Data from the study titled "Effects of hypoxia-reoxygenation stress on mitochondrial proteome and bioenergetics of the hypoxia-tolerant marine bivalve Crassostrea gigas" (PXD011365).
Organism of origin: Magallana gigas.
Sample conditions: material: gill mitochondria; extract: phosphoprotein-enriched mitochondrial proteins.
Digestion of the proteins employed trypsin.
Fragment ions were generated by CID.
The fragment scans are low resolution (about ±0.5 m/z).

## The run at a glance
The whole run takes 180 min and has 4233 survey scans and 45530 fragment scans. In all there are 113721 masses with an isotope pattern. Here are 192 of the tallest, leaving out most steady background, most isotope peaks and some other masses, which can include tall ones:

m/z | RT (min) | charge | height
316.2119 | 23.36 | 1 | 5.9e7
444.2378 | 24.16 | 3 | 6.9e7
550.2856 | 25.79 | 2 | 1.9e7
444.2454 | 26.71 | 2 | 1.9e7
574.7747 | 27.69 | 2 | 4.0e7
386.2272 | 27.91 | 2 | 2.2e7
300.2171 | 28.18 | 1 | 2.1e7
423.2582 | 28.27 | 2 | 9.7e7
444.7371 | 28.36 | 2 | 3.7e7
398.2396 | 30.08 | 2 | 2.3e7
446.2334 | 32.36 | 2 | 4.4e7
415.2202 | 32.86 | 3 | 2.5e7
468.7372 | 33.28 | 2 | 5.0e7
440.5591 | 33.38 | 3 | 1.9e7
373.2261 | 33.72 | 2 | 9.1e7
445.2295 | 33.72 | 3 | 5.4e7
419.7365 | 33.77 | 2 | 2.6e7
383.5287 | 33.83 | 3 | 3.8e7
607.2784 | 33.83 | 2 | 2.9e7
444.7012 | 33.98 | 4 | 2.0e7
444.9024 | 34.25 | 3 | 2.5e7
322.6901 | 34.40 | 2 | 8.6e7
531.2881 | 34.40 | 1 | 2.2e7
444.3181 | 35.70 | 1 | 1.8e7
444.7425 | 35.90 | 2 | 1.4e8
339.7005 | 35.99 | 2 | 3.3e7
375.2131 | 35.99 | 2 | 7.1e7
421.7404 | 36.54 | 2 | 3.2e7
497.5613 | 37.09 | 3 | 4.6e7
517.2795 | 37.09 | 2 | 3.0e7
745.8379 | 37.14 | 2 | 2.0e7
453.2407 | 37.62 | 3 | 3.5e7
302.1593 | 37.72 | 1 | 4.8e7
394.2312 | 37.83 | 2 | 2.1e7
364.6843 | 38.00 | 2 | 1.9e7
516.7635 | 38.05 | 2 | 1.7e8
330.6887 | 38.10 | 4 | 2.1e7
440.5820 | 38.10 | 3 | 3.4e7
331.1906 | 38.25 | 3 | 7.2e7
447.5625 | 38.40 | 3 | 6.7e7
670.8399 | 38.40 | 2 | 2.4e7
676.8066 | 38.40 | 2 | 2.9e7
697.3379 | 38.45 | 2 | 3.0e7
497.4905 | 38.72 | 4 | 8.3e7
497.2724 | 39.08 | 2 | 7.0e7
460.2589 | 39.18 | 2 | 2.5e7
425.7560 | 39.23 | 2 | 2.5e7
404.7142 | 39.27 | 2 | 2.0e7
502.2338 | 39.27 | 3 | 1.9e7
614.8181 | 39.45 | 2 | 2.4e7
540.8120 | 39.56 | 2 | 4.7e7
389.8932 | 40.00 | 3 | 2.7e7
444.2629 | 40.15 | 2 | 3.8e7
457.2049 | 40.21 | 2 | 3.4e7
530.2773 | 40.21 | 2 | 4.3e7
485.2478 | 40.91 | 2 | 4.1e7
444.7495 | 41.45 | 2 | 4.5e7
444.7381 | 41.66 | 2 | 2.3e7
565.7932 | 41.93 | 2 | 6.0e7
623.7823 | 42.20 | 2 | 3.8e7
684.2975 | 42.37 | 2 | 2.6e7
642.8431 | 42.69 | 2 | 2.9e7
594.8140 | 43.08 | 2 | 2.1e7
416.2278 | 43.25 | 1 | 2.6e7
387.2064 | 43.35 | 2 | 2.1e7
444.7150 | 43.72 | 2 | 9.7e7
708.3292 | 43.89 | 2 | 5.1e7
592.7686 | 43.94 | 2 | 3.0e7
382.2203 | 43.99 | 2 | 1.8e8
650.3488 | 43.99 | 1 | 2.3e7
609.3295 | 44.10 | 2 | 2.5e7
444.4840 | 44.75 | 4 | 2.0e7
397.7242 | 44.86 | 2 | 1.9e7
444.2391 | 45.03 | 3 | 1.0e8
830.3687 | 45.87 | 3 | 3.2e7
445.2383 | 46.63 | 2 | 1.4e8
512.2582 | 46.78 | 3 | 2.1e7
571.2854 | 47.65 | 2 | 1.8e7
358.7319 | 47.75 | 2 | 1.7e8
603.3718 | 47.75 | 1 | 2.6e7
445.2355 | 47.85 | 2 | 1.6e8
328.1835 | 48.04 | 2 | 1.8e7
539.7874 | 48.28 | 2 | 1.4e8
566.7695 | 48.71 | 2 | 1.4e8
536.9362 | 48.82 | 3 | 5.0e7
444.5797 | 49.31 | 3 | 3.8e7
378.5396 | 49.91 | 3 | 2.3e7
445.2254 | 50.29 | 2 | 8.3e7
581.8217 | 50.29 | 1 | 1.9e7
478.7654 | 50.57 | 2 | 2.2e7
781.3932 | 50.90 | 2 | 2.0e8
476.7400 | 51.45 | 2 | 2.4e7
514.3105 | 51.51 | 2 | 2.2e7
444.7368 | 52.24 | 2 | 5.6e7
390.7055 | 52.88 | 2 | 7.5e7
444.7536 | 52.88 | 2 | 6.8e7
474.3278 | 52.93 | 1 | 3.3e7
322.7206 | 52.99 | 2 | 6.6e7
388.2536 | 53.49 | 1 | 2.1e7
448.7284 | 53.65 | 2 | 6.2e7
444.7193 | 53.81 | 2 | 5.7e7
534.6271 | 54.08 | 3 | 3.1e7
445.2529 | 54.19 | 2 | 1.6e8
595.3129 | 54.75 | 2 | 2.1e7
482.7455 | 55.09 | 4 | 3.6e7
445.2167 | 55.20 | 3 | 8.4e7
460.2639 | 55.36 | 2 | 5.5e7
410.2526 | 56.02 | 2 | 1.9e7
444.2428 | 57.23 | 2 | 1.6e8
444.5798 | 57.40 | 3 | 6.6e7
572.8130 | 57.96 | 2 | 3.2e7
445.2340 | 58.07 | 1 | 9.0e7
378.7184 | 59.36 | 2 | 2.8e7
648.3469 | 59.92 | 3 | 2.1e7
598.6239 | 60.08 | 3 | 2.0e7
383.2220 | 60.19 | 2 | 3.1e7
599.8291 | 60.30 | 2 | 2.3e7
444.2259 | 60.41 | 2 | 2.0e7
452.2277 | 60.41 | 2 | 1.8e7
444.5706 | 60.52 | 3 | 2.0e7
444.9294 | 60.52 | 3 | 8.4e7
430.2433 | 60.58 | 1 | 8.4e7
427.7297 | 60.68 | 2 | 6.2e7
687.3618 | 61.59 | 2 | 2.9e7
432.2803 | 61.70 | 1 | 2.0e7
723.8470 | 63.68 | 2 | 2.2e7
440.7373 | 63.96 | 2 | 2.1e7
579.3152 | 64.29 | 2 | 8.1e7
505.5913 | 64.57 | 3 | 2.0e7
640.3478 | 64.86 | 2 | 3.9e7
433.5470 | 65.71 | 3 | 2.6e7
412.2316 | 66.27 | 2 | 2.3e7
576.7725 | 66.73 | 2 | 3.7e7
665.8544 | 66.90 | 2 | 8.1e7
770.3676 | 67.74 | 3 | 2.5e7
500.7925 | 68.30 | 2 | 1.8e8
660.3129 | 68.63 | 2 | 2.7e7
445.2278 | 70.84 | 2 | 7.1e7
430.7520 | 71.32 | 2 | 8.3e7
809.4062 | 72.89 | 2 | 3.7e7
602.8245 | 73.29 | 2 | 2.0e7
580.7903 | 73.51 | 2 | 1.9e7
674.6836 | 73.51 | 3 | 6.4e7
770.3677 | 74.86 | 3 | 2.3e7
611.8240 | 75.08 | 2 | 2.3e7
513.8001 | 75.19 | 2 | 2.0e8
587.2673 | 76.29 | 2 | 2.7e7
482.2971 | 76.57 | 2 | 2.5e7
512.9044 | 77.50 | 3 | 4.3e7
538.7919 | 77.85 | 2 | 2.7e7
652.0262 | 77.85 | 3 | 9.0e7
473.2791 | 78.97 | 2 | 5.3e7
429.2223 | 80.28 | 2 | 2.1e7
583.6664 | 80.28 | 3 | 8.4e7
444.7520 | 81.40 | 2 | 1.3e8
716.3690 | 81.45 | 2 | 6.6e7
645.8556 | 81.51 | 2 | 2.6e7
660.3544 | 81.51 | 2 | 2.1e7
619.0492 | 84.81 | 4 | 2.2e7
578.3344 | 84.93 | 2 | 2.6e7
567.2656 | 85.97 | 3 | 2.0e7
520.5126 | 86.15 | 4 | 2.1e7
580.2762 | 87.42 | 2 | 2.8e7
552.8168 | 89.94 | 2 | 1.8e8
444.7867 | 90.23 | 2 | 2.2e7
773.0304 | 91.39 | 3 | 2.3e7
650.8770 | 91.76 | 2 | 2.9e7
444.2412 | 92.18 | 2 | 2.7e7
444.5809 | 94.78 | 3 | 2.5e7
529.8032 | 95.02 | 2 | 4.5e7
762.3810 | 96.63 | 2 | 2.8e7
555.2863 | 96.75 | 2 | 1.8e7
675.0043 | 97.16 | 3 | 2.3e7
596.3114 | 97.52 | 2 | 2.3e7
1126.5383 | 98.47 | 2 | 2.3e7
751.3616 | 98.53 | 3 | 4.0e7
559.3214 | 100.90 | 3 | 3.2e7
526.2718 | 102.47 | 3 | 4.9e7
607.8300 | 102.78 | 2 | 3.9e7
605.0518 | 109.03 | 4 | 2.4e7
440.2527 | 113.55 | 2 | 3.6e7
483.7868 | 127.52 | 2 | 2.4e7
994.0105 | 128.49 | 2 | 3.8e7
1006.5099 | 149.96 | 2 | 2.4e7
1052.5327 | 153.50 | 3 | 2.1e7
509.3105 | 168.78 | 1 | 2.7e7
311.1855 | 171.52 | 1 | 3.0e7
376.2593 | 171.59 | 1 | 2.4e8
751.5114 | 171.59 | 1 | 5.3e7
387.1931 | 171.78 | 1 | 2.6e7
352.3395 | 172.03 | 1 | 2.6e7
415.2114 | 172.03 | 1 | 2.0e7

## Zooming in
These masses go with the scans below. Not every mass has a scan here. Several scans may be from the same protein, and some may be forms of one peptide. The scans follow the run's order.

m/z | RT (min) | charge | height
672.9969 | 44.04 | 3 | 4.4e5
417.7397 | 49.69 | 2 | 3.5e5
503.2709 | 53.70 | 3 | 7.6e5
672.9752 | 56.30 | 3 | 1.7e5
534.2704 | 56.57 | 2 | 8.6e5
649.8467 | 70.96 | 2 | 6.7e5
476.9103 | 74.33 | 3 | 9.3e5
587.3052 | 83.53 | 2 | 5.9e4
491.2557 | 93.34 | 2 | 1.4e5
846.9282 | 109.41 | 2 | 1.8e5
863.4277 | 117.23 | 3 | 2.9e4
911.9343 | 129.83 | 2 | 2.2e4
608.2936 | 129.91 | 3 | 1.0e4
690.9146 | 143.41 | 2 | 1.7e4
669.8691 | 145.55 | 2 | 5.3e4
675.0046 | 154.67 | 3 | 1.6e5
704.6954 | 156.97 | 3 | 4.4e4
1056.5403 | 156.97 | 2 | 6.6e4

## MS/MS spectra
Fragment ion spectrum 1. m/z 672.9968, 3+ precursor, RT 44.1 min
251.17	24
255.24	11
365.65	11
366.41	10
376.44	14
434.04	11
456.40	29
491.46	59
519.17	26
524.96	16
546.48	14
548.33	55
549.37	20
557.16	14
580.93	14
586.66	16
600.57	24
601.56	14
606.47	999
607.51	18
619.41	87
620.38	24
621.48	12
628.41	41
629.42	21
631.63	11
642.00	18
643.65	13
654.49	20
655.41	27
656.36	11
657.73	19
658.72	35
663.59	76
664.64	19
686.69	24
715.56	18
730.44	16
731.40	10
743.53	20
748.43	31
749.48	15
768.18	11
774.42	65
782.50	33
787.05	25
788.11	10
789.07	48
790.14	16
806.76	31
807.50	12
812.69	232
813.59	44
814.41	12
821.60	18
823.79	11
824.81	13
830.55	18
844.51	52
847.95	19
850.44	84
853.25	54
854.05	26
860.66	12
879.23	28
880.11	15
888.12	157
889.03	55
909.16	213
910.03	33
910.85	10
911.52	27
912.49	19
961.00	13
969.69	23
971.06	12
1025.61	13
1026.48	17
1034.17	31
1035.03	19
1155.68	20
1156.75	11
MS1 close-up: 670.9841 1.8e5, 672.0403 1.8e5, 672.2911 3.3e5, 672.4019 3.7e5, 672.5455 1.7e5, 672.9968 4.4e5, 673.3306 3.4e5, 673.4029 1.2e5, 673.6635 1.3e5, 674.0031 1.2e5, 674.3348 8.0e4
Best hit: no reliable match

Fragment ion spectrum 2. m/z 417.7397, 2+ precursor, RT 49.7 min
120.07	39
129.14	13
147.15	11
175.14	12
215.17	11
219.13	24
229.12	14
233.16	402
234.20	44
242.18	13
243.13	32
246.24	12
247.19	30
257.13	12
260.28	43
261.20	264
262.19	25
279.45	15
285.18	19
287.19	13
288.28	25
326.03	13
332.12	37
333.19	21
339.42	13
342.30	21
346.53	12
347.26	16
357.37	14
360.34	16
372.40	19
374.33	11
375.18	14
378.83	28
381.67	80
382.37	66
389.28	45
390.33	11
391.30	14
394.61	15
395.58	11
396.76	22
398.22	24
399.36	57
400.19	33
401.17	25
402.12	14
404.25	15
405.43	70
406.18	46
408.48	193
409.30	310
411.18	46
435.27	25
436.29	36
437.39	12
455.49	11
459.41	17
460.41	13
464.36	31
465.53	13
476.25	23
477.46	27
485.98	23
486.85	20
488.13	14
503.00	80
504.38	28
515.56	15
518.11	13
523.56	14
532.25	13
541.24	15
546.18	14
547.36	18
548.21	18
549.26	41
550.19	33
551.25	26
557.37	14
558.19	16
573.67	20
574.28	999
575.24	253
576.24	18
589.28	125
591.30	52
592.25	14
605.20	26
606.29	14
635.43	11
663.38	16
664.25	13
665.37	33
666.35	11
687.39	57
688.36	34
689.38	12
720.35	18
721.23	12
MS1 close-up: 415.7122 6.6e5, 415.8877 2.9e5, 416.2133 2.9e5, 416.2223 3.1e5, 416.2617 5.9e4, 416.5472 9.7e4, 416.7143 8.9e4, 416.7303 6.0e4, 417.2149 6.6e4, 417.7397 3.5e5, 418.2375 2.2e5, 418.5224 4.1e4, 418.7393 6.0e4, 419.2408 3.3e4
Best hit: FLANELK, probability 0.90
Peak assignments: a2 = 233.16, y2 = 260.28, b2 = 261.20, b3 = 332.12, y3 = 389.28, y3 M+1 = 390.33, parent-H2O++ = 408.48, y5 = 574.28, y6 = 687.39

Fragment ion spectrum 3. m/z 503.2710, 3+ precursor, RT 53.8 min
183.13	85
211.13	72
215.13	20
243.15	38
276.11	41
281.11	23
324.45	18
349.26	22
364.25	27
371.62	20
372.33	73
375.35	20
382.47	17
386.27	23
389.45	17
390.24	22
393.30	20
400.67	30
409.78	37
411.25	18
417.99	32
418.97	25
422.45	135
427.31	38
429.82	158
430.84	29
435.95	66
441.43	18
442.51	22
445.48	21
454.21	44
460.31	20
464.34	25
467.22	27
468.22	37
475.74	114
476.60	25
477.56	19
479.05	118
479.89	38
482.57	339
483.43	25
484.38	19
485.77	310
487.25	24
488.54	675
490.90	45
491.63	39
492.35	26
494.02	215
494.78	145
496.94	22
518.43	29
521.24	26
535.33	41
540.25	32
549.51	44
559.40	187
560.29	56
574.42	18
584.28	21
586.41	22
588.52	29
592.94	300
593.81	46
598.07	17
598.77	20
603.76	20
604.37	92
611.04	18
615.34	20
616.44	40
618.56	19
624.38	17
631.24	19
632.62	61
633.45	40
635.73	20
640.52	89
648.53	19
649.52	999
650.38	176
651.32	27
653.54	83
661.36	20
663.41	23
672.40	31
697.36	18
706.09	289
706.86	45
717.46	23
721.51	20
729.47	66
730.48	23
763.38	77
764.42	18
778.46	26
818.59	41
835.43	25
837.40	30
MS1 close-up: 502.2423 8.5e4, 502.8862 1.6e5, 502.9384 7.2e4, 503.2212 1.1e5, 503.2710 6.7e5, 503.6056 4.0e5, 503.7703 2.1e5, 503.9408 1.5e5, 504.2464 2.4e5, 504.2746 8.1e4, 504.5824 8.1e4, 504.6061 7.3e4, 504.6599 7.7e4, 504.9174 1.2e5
Best hit: no reliable match

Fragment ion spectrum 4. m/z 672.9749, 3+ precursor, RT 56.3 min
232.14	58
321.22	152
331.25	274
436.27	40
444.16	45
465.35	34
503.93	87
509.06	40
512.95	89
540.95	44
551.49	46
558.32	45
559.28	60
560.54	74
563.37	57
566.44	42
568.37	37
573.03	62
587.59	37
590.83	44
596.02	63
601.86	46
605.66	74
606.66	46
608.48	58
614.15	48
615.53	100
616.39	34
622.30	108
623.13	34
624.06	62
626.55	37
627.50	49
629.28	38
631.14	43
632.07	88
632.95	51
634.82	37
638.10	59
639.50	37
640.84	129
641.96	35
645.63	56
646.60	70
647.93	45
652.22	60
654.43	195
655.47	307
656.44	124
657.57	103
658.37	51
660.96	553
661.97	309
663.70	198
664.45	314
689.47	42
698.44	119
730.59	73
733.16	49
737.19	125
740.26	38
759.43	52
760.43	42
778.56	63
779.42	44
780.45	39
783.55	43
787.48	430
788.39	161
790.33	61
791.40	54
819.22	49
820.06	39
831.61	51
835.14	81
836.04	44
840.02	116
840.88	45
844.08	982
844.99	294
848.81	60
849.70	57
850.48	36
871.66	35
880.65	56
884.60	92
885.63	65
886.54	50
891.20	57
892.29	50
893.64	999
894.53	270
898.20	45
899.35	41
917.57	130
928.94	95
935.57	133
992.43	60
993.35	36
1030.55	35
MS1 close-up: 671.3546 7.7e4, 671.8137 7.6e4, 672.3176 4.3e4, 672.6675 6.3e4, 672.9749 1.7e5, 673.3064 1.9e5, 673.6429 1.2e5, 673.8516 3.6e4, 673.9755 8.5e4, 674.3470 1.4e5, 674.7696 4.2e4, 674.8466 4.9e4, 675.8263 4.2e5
Best hit: C(cam)AVLNEQTHNLDSVDC(pam)K, probability 0.90
Peak assignments: b2 = 232.14, y2 = 321.22, b3 = 331.25, y3 = 436.27, b5 = 558.32, y5 = 622.30, y5 M+1 = 623.13, b11-H2O++ = 632.07, b11++ = 640.84, b12++ = 698.44, y6 = 737.19, y13++ = 787.48, y14-H2O++ = 835.14, b15-H2O++ = 840.02, y14++ = 844.08, y15-H2O++ = 884.60, y15++ = 893.64, y16++ = 928.94

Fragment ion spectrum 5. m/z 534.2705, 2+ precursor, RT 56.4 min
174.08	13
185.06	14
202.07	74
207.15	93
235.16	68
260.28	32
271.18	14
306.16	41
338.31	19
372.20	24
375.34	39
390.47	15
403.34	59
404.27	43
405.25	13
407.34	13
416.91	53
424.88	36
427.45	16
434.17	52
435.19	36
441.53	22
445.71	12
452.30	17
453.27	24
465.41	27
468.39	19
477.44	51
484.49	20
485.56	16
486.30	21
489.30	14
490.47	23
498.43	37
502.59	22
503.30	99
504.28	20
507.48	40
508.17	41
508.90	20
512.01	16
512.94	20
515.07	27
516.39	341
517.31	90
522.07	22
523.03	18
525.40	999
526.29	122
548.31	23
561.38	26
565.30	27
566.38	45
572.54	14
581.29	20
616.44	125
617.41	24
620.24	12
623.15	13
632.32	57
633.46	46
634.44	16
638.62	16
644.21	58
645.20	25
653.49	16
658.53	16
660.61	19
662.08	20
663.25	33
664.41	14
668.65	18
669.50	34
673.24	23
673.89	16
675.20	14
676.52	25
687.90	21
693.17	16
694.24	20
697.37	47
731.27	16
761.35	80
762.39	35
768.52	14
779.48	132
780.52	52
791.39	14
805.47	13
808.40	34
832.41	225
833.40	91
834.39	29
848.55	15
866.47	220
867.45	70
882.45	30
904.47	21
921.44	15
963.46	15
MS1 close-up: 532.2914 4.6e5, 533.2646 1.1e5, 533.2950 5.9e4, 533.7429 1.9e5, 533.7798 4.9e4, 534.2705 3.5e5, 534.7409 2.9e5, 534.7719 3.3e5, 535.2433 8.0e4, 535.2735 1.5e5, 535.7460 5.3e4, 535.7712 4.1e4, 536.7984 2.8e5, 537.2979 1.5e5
Best hit: NSSYLQDLK, probability 0.99
Peak assignments: b2 = 202.07, y2 = 260.28, y3 = 375.34, b4-H2O = 434.17, y4-NH3 = 486.30, y4 = 503.30, y4 M+1 = 504.28, parent-H2O++ = 525.40, b5-NH3 = 548.31, b5 = 565.30, y5 = 616.44, y5 M+1 = 617.41, y6-H2O = 761.35, y6 = 779.48, y6 M+1 = 780.52, b7 = 808.40, y7 = 866.47, y7 M+1 = 867.45, b8-NH3 = 904.47

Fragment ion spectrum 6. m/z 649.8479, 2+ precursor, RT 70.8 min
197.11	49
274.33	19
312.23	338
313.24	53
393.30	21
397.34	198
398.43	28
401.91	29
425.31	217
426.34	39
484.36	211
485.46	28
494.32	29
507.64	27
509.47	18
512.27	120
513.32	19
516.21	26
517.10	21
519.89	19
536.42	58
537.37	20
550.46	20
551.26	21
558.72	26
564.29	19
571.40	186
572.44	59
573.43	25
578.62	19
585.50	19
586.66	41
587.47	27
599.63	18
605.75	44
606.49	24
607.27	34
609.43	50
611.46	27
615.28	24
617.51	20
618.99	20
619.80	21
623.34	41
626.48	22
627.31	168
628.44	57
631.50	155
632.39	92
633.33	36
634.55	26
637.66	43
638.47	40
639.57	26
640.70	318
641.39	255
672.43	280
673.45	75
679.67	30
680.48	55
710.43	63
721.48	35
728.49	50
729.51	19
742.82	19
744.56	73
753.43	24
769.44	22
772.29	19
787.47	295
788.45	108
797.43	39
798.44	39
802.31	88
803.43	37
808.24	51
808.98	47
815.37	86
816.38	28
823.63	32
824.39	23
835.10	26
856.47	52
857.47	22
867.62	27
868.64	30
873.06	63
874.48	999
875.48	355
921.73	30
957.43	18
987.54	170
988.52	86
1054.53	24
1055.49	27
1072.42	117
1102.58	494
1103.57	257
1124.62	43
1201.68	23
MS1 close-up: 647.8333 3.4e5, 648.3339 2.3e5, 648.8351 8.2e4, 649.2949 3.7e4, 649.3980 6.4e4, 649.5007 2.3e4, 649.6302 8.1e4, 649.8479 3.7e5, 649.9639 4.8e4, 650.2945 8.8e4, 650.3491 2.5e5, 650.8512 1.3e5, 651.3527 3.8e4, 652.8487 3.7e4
Best hit: PVDISDTSPIVR, probability 0.99
Peak assignments: b2 = 197.11, b3 = 312.23, a4 = 397.34, b4 = 425.31, b4 M+1 = 426.34, y4 = 484.36, y4 M+1 = 485.46, b5 = 512.27, b5 M+1 = 513.32, y5 = 571.40, y5 M+1 = 572.44, b6 = 627.31, b6 M+1 = 628.44, parent-H2O++ = 640.70, y6 = 672.43, y6 M+1 = 673.45, b7-H2O = 710.43, b7 = 728.49, b7 M+1 = 729.51, y7-H2O = 769.44, y7 = 787.47, y7 M+1 = 788.45, b8-H2O = 797.43, b8 = 815.37, b8 M+1 = 816.38, y8-H2O = 856.47, y8 = 874.48, y8 M+1 = 875.48, y9 = 987.54, y9 M+1 = 988.52, y10 = 1102.58, y10 M+1 = 1103.57, b11 = 1124.62, y11 = 1201.68

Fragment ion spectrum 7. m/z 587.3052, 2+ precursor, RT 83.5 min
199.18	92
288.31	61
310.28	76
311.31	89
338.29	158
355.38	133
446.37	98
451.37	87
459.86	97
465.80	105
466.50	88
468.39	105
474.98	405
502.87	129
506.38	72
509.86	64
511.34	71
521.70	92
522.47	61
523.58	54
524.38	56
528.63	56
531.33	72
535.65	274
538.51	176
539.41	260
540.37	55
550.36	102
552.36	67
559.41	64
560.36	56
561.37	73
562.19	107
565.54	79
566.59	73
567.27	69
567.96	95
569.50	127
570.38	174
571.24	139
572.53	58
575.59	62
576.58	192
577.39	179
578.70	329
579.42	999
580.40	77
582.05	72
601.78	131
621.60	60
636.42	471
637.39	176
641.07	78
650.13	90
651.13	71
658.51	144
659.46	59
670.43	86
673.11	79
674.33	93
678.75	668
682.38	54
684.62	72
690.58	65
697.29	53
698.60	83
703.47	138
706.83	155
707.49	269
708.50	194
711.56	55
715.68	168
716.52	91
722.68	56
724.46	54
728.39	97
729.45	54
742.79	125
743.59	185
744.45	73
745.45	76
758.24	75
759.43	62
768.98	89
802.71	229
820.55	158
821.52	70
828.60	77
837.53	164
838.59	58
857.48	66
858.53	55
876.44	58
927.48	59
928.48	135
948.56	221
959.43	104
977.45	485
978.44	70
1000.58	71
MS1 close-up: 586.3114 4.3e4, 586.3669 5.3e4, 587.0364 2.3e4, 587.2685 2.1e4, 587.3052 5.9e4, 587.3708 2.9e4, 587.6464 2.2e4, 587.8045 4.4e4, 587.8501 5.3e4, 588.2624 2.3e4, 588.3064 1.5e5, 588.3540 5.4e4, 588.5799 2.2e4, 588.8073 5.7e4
Best hit: none found

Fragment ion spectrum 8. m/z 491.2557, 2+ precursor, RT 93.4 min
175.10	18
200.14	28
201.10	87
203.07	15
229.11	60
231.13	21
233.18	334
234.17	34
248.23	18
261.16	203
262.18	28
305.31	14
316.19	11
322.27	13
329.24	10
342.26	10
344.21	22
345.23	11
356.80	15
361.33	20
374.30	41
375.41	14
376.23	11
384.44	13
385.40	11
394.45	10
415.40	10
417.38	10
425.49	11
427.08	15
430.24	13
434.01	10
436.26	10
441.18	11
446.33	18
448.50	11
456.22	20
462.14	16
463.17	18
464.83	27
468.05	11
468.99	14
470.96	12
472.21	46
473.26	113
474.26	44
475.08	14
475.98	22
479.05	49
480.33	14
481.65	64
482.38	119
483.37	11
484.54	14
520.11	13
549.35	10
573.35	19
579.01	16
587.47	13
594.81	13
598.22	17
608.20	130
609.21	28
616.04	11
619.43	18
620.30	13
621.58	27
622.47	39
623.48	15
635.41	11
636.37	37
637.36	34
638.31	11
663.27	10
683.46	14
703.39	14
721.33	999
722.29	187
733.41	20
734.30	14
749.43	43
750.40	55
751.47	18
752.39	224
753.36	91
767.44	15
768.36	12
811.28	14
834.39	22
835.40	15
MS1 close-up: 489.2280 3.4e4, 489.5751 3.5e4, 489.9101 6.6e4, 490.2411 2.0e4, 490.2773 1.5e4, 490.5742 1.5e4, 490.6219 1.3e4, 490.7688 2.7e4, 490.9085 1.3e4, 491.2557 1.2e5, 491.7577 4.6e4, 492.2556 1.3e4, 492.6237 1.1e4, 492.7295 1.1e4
Best hit: MEIYALNK, probability 0.95
Peak assignments: a2 = 233.18, y2 or b2 = 261.16, parent-H2O++ = 482.38, b5 or y5 = 608.20, y6 or b6 = 721.33

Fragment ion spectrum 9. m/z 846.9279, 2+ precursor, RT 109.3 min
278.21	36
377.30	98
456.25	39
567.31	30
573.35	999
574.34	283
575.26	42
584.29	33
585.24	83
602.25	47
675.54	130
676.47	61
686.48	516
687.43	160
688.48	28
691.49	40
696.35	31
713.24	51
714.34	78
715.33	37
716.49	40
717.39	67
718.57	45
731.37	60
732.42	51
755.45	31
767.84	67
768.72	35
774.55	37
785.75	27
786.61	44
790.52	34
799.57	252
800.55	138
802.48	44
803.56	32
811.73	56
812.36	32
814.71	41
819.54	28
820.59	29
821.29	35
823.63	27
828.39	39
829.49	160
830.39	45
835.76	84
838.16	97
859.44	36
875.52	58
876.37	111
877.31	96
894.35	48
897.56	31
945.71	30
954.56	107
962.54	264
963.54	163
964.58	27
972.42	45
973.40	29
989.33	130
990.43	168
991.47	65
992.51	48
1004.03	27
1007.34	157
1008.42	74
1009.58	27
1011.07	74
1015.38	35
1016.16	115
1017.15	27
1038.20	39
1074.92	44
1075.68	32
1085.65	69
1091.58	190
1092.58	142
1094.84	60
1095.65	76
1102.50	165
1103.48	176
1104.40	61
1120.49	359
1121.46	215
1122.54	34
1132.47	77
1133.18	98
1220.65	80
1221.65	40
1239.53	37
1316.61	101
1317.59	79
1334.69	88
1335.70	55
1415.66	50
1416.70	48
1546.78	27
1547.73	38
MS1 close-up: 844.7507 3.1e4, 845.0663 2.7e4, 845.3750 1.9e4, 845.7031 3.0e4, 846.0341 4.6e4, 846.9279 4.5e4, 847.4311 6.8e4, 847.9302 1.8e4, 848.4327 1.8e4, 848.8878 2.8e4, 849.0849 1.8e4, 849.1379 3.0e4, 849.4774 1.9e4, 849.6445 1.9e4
Best hit: SAAENEEYLLPVVMK, probability 0.99
Peak assignments: y2 = 278.21, y3 = 377.30, b5-NH3 = 456.25, y5 = 573.35, y5 M+1 = 574.34, b6-H2O = 584.29, b6-NH3 = 585.24, b6 = 602.25, y6 = 686.48, y6 M+1 = 687.43, b7-H2O = 713.24, b7 = 731.37, y13++ = 767.84, y7 = 799.57, y7 M+1 = 800.55, parent-H2O++ = 838.16, b8-H2O = 876.37, b8 = 894.35, y8 = 962.54, y8 M+1 = 963.54, b9-H2O = 989.33, b9-NH3 = 990.43, b9-NH3 M+1 = 991.47, b9 = 1007.34, b9 M+1 = 1008.42, y9 = 1091.58, y9 M+1 = 1092.58, b10-H2O = 1102.50, b10-NH3 = 1103.48, b10-NH3 M+1 = 1104.40, b10 = 1120.49, b10 M+1 = 1121.46, y10 = 1220.65, y10 M+1 = 1221.65, b12 = 1316.61, y11 = 1334.69, y11 M+1 = 1335.70, b13 = 1415.66, b13 M+1 = 1416.70, b14 = 1546.78

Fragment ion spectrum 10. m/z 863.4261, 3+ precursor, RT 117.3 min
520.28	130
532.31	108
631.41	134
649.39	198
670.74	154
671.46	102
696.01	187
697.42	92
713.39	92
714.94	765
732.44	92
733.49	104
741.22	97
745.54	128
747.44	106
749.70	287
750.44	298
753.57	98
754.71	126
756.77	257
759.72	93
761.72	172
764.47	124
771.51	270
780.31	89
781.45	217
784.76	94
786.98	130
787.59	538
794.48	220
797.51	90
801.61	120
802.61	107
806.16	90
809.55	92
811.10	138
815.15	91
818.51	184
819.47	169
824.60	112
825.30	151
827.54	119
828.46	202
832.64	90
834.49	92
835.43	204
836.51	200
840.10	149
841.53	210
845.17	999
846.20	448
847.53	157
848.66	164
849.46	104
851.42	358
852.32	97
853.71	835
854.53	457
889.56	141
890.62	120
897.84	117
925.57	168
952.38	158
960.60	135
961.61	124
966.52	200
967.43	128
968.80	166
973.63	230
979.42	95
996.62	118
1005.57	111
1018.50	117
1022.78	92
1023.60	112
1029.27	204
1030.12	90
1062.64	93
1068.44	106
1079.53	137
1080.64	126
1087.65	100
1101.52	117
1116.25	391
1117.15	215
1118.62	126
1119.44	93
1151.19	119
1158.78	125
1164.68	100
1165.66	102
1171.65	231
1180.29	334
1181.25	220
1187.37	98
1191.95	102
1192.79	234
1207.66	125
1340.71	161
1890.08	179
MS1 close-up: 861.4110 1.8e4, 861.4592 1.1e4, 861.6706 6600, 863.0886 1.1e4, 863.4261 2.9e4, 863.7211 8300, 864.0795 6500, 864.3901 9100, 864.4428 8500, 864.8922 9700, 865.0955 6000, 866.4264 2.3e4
Best hit: NLQGEM(ox)SYEKPTILLC(cam)DNLFGK isolated at M+2, probability 0.99
Peak assignments: y12++ = 696.01, b13++ = 754.71, b14++ = 811.10, y14++ = 824.60, y7 = 853.71, y7 M+1 = 854.53, y8 = 966.52, y8 M+1 = 967.43, b9 = 1068.44, y9 = 1079.53, y18++ = 1087.65, y19++ = 1116.25, b19++ = 1118.62, y20++ = 1180.29, y10 = 1192.79

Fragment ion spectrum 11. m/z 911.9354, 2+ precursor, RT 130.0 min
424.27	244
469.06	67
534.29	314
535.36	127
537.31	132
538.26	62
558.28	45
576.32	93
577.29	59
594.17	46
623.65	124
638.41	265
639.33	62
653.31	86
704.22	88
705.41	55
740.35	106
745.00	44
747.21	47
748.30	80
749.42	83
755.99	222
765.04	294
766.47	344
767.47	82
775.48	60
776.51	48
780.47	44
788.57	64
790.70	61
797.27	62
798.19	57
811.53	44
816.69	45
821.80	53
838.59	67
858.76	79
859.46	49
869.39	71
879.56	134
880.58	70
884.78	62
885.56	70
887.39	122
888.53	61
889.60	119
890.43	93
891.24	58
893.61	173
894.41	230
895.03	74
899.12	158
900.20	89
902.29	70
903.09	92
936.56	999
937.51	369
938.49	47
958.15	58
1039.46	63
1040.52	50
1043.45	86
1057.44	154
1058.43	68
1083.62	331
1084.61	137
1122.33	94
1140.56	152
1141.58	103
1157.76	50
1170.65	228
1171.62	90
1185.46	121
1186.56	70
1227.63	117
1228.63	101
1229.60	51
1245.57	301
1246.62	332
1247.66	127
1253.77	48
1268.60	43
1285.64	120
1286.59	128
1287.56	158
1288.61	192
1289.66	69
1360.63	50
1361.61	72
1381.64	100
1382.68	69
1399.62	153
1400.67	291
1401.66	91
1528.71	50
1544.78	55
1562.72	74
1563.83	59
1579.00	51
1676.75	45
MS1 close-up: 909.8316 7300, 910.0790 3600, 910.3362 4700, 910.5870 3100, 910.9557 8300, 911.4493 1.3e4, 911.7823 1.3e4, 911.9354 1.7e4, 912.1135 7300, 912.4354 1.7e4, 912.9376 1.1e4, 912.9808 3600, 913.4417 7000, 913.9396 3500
Best hit: FFQDDSFGLQTLYNK, probability 0.99
Peak assignments: y3 = 424.27, y4 = 537.31, b4 = 538.26, y5 = 638.41, y5 M+1 = 639.33, b5 = 653.31, b6 = 740.35, y6-NH3 = 749.42, y13++ = 765.04, y6 = 766.47, y6 M+1 = 767.47, y14++ = 838.59, a7 = 859.46, b7-H2O = 869.39, y7 = 879.56, y7 M+1 = 880.58, b7 = 887.39, b7 M+1 = 888.53, parent-H2O++ = 903.09, y8 = 936.56, y8 M+1 = 937.51, b9-H2O = 1039.46, b9 = 1057.44, b9 M+1 = 1058.43, y9 = 1083.62, y9 M+1 = 1084.61, y10 = 1170.65, y10 M+1 = 1171.62, b10 = 1185.46, b10 M+1 = 1186.56, y11 = 1285.64, b11 = 1286.59, b12-H2O = 1381.64, b12 = 1399.62, y12 = 1400.67, y12 M+1 = 1401.66, y13 = 1528.71, b13-H2O = 1544.78, b13 = 1562.72, b13 M+1 = 1563.83, b14 = 1676.75

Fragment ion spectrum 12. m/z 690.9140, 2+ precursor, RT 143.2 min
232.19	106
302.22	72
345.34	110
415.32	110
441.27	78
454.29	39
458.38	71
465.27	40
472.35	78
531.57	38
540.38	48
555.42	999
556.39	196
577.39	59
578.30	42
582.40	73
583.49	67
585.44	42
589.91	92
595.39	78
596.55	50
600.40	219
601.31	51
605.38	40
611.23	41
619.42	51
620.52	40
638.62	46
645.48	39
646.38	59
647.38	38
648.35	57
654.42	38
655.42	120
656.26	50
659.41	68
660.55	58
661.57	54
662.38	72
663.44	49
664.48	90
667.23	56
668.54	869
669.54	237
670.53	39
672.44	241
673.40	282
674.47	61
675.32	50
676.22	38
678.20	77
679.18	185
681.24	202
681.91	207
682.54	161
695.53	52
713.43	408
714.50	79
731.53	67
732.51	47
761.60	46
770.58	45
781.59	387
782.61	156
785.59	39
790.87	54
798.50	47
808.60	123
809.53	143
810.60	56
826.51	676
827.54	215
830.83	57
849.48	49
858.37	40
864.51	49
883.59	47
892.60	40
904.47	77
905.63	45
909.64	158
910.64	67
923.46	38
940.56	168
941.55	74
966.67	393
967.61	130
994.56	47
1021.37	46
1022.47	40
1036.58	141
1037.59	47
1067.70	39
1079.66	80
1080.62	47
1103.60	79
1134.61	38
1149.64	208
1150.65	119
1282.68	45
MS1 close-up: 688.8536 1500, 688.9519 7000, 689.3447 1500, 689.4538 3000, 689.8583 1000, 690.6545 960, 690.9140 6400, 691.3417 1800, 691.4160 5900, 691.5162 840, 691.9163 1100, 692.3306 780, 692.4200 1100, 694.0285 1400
Best hit: SDVLGQILPIIGR, probability 0.99
Peak assignments: y2 = 232.19, b3 = 302.22, y3 = 345.34, b4 = 415.32, b5-H2O = 454.29, y4 = 458.38, b5 = 472.35, y5 = 555.42, y5 M+1 = 556.39, b6-H2O = 582.40, y11++ = 589.91, b6 = 600.40, b6 M+1 = 601.31, y6 = 668.54, y6 M+1 = 669.54, parent-H2O++ = 681.91, b7 = 713.43, b7 M+1 = 714.50, y7 = 781.59, y7 M+1 = 782.61, a8 = 798.50, b8-H2O = 808.60, b8-NH3 = 809.53, b8-NH3 M+1 = 810.60, b8 = 826.51, b8 M+1 = 827.54, y8-NH3 = 892.60, y8 = 909.64, y8 M+1 = 910.64, y9 = 966.67, y9 M+1 = 967.61, b10 = 1036.58, b10 M+1 = 1037.59, y10 = 1079.66, y10 M+1 = 1080.62, b11 = 1149.64, b11 M+1 = 1150.65

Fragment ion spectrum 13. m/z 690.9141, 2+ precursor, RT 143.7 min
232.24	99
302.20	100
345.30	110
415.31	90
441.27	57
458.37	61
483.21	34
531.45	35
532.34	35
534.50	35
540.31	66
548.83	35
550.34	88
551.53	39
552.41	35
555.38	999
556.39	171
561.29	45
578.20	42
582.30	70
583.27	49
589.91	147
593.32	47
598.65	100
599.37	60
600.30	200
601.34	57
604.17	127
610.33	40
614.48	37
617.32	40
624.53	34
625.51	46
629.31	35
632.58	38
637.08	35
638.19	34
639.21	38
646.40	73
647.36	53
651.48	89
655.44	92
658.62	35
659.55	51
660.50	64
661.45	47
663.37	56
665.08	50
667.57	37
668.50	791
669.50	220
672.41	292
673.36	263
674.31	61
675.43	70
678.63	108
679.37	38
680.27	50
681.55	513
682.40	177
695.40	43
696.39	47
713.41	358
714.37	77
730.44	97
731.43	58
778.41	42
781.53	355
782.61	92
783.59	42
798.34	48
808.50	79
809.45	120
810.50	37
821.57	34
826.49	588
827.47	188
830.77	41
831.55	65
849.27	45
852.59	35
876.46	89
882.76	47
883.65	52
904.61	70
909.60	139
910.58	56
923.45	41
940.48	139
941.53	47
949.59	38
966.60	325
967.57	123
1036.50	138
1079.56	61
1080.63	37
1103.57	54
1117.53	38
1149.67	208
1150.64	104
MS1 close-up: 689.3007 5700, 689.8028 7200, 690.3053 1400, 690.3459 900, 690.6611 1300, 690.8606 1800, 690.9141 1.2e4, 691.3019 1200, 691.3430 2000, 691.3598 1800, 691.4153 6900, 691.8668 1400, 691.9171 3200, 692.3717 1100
Same precursor as scan 12. The peaks in common include scan 12's y3, y4, y5, y6, y7, y8, y9 and y11++.
Best hit: SDVLGQILPIIGR, probability 0.99
Peak assignments: y2 = 232.24, b3 = 302.20, y3 = 345.30, b4 = 415.31, y4-NH3 = 441.27, y4 = 458.37, y5 = 555.38, y5 M+1 = 556.39, b6-H2O = 582.30, y11++ = 589.91, b6 = 600.30, b6 M+1 = 601.34, y6-NH3 = 651.48, y6 = 668.50, y6 M+1 = 669.50, parent-H2O++ = 681.55, b7-H2O = 695.40, b7-NH3 = 696.39, b7 = 713.41, b7 M+1 = 714.37, y7 = 781.53, y7 M+1 = 782.61, b8-H2O = 808.50, b8-NH3 = 809.45, b8-NH3 M+1 = 810.50, b8 = 826.49, b8 M+1 = 827.47, y8 = 909.60, y8 M+1 = 910.58, b9 = 923.45, y9-NH3 = 949.59, y9 = 966.60, y9 M+1 = 967.57, b10 = 1036.50, b11 = 1149.67, b11 M+1 = 1150.64

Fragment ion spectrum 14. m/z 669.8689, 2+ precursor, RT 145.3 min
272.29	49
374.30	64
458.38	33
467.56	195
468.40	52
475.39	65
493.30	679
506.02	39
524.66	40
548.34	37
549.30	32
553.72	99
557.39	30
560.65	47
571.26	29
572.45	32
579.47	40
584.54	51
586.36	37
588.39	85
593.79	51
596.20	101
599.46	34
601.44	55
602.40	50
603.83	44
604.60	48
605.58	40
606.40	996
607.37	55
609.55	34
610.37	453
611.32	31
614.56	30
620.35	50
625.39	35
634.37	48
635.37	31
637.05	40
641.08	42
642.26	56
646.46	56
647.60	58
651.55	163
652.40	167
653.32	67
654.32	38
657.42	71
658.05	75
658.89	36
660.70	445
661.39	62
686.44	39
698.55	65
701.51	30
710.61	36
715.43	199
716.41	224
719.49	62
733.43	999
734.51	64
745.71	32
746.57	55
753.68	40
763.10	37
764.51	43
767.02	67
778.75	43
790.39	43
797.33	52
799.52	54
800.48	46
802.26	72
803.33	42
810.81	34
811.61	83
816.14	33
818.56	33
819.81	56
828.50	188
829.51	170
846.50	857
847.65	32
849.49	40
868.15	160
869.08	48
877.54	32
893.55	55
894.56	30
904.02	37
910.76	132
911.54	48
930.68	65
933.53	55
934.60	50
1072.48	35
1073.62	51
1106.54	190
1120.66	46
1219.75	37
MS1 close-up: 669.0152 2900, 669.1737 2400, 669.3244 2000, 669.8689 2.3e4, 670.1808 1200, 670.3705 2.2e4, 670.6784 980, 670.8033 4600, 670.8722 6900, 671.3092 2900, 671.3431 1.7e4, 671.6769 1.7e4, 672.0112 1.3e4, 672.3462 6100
Best hit: TVFNSAILPYLT, probability 0.99
Peak assignments: y4 = 493.30, b5 = 549.30, y5-H2O = 588.39, y5 = 606.40, y5 M+1 = 607.37, b6 = 620.35, parent-H2O++ = 660.70, y6-H2O = 701.51, b7-H2O = 715.43, b7-NH3 = 716.41, y6 = 719.49, b7 = 733.43, b7 M+1 = 734.51, b8-H2O = 828.50, b8 = 846.50, b8 M+1 = 847.65, y8 = 877.54, b10 = 1106.54, y10-H2O = 1120.66

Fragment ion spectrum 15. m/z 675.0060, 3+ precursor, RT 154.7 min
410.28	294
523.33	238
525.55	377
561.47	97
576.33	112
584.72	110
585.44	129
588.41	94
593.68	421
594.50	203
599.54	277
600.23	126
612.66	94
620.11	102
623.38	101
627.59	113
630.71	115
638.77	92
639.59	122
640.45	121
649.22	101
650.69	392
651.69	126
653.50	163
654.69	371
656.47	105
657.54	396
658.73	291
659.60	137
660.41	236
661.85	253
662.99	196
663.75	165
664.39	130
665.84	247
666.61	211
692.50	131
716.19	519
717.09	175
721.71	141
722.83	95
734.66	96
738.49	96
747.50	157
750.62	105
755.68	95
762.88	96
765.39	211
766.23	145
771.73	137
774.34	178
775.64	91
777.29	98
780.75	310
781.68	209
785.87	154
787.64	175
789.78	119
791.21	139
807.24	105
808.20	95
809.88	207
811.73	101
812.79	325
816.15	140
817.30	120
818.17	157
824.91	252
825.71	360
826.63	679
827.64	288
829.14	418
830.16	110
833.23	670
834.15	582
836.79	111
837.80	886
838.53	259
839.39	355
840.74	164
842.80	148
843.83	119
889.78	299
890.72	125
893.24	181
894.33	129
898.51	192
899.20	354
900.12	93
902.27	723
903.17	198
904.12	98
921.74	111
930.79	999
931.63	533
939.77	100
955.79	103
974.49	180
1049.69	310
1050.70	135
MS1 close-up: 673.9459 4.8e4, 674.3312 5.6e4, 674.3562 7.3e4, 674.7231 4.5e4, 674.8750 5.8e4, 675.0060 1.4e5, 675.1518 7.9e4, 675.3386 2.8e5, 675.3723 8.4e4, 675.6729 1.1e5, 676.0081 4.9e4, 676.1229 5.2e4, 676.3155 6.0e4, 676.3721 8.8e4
Best hit: YGENEMLHPLFAIDFVK, probability 0.99
Peak assignments: y9++ = 525.55, y11++ = 650.69, y6 = 692.50, y12++ = 716.19, y13++ = 780.75, b14++ = 816.15, y14++ = 837.80, b15++ = 889.78, y15++ = 902.27, y16++ = 930.79, b8 = 974.49, y9 = 1049.69, y9 M+1 = 1050.70

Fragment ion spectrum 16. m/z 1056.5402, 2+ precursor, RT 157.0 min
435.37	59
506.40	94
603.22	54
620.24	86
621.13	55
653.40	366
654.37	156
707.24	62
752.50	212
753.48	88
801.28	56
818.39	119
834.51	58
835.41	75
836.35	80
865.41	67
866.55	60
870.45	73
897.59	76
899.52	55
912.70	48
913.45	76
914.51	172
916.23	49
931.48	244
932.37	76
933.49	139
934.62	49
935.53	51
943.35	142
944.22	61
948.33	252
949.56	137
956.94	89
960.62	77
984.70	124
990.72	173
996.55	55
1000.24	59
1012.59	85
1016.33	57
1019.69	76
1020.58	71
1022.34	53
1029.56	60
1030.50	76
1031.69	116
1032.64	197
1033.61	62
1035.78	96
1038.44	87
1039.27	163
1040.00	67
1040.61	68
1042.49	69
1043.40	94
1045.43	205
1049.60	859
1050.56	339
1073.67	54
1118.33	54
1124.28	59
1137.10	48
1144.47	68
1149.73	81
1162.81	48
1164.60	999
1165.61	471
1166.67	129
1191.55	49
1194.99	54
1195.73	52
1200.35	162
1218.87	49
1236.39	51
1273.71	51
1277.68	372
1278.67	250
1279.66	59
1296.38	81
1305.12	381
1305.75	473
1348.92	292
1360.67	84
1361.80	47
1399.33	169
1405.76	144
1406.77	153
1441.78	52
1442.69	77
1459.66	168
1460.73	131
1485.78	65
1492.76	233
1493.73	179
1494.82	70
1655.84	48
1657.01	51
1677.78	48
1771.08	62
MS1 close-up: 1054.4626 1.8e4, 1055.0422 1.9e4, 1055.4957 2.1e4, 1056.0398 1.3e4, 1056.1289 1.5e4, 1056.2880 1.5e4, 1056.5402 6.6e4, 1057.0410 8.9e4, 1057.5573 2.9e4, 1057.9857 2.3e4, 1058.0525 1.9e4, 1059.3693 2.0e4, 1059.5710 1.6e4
Best hit: NLNDYSQLDPSLVFAFLR, probability 0.99
Peak assignments: y3 = 435.37, y4 = 506.40, b5-NH3 = 603.22, b5 = 620.24, y5 = 653.40, y5 M+1 = 654.37, b6 = 707.24, y6 = 752.50, y6 M+1 = 753.48, b7-NH3 = 818.39, b7 = 835.41, y7 = 865.41, b8-NH3 = 931.48, b8-NH3 M+1 = 932.37, y8-NH3 = 935.53, b8 = 948.33, y17-H2O++ = 990.72, y9-NH3 = 1032.64, y9-NH3 M+1 = 1033.61, b9-H2O = 1045.43, y9 = 1049.60, y9 M+1 = 1050.56, y10 = 1164.60, y10 M+1 = 1165.61, y11 = 1277.68, y11 M+1 = 1278.67, b12 = 1360.67, b12 M+1 = 1361.80, y12 = 1405.76, y12 M+1 = 1406.77, b13-H2O = 1441.78, b13-NH3 = 1442.69, b13 = 1459.66, b13 M+1 = 1460.73, y13 = 1492.76, y13 M+1 = 1493.73, y14 = 1655.84, y14 M+1 = 1657.01, b15 = 1677.78

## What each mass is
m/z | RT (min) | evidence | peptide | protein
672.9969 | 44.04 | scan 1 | unassigned | -
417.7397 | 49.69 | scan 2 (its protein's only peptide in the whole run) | FLANELK | PGAP2-interacting protein (K1RM19) (rests on one peptide)
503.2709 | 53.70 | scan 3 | unassigned | -
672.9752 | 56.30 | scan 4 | C(cam)AVLNEQTHNLDSVDC(pam)K | DZIP3-like HEPN domain-containing protein (A0A8W8JSV1)
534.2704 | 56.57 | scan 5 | NSSYLQDLK | Spinster-like protein 1 (K1QTC7)
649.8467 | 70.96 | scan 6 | PVDISDTSPIVR | Spinster-like protein 1 (K1QTC7)
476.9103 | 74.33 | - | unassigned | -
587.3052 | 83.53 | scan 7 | unassigned | -
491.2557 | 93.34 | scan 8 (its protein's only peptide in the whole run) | MEIYALNK | Small vasohibin-binding protein (K1RB68) (rests on one peptide)
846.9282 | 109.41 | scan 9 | SAAENEEYLLPVVMK | DZIP3-like HEPN domain-containing protein (A0A8W8JSV1)
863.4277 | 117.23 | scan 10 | NLQGEM(ox)SYEKPTILLC(cam)DNLFGK isolated at M+2 | DZIP3-like HEPN domain-containing protein (A0A8W8JSV1)
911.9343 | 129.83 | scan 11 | FFQDDSFGLQTLYNK | palmitoyl-CoA hydrolase (A0A8W8KVK5)
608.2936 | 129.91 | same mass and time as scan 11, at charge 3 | FFQDDSFGLQTLYNK | palmitoyl-CoA hydrolase (A0A8W8KVK5)
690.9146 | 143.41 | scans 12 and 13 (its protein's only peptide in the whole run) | SDVLGQILPIIGR | LNS2/PITP domain-containing protein (A0A8W8NQ96) (rests on one peptide)
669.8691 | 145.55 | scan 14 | TVFNSAILPYLT | palmitoyl-CoA hydrolase (A0A8W8KVK5)
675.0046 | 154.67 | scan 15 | YGENEMLHPLFAIDFVK | DZIP3-like HEPN domain-containing protein (A0A8W8JSV1)
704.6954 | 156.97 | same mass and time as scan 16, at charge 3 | NLNDYSQLDPSLVFAFLR | DZIP3-like HEPN domain-containing protein (A0A8W8JSV1)
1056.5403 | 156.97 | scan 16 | NLNDYSQLDPSLVFAFLR | DZIP3-like HEPN domain-containing protein (A0A8W8JSV1)

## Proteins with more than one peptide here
- Scans 4, 9, 10, 15 and 16: 5 peptides of DZIP3-like HEPN domain-containing protein (A0A8W8JSV1, Magallana gigas). These scans cover residues 94-110, 305-322, 480-501, 717-731 and 780-796 of its 814 residues.
- Scans 5 and 6: 2 peptides of Spinster-like protein 1 (CGI_10010034, K1QTC7, Magallana gigas). These scans cover residues 18-29 and 251-259 of its 529 residues.
- Scans 11 and 14: 2 peptides of palmitoyl-CoA hydrolase (A0A8W8KVK5, Magallana gigas). These scans cover residues 245-259 and 280-291 of its 291 residues.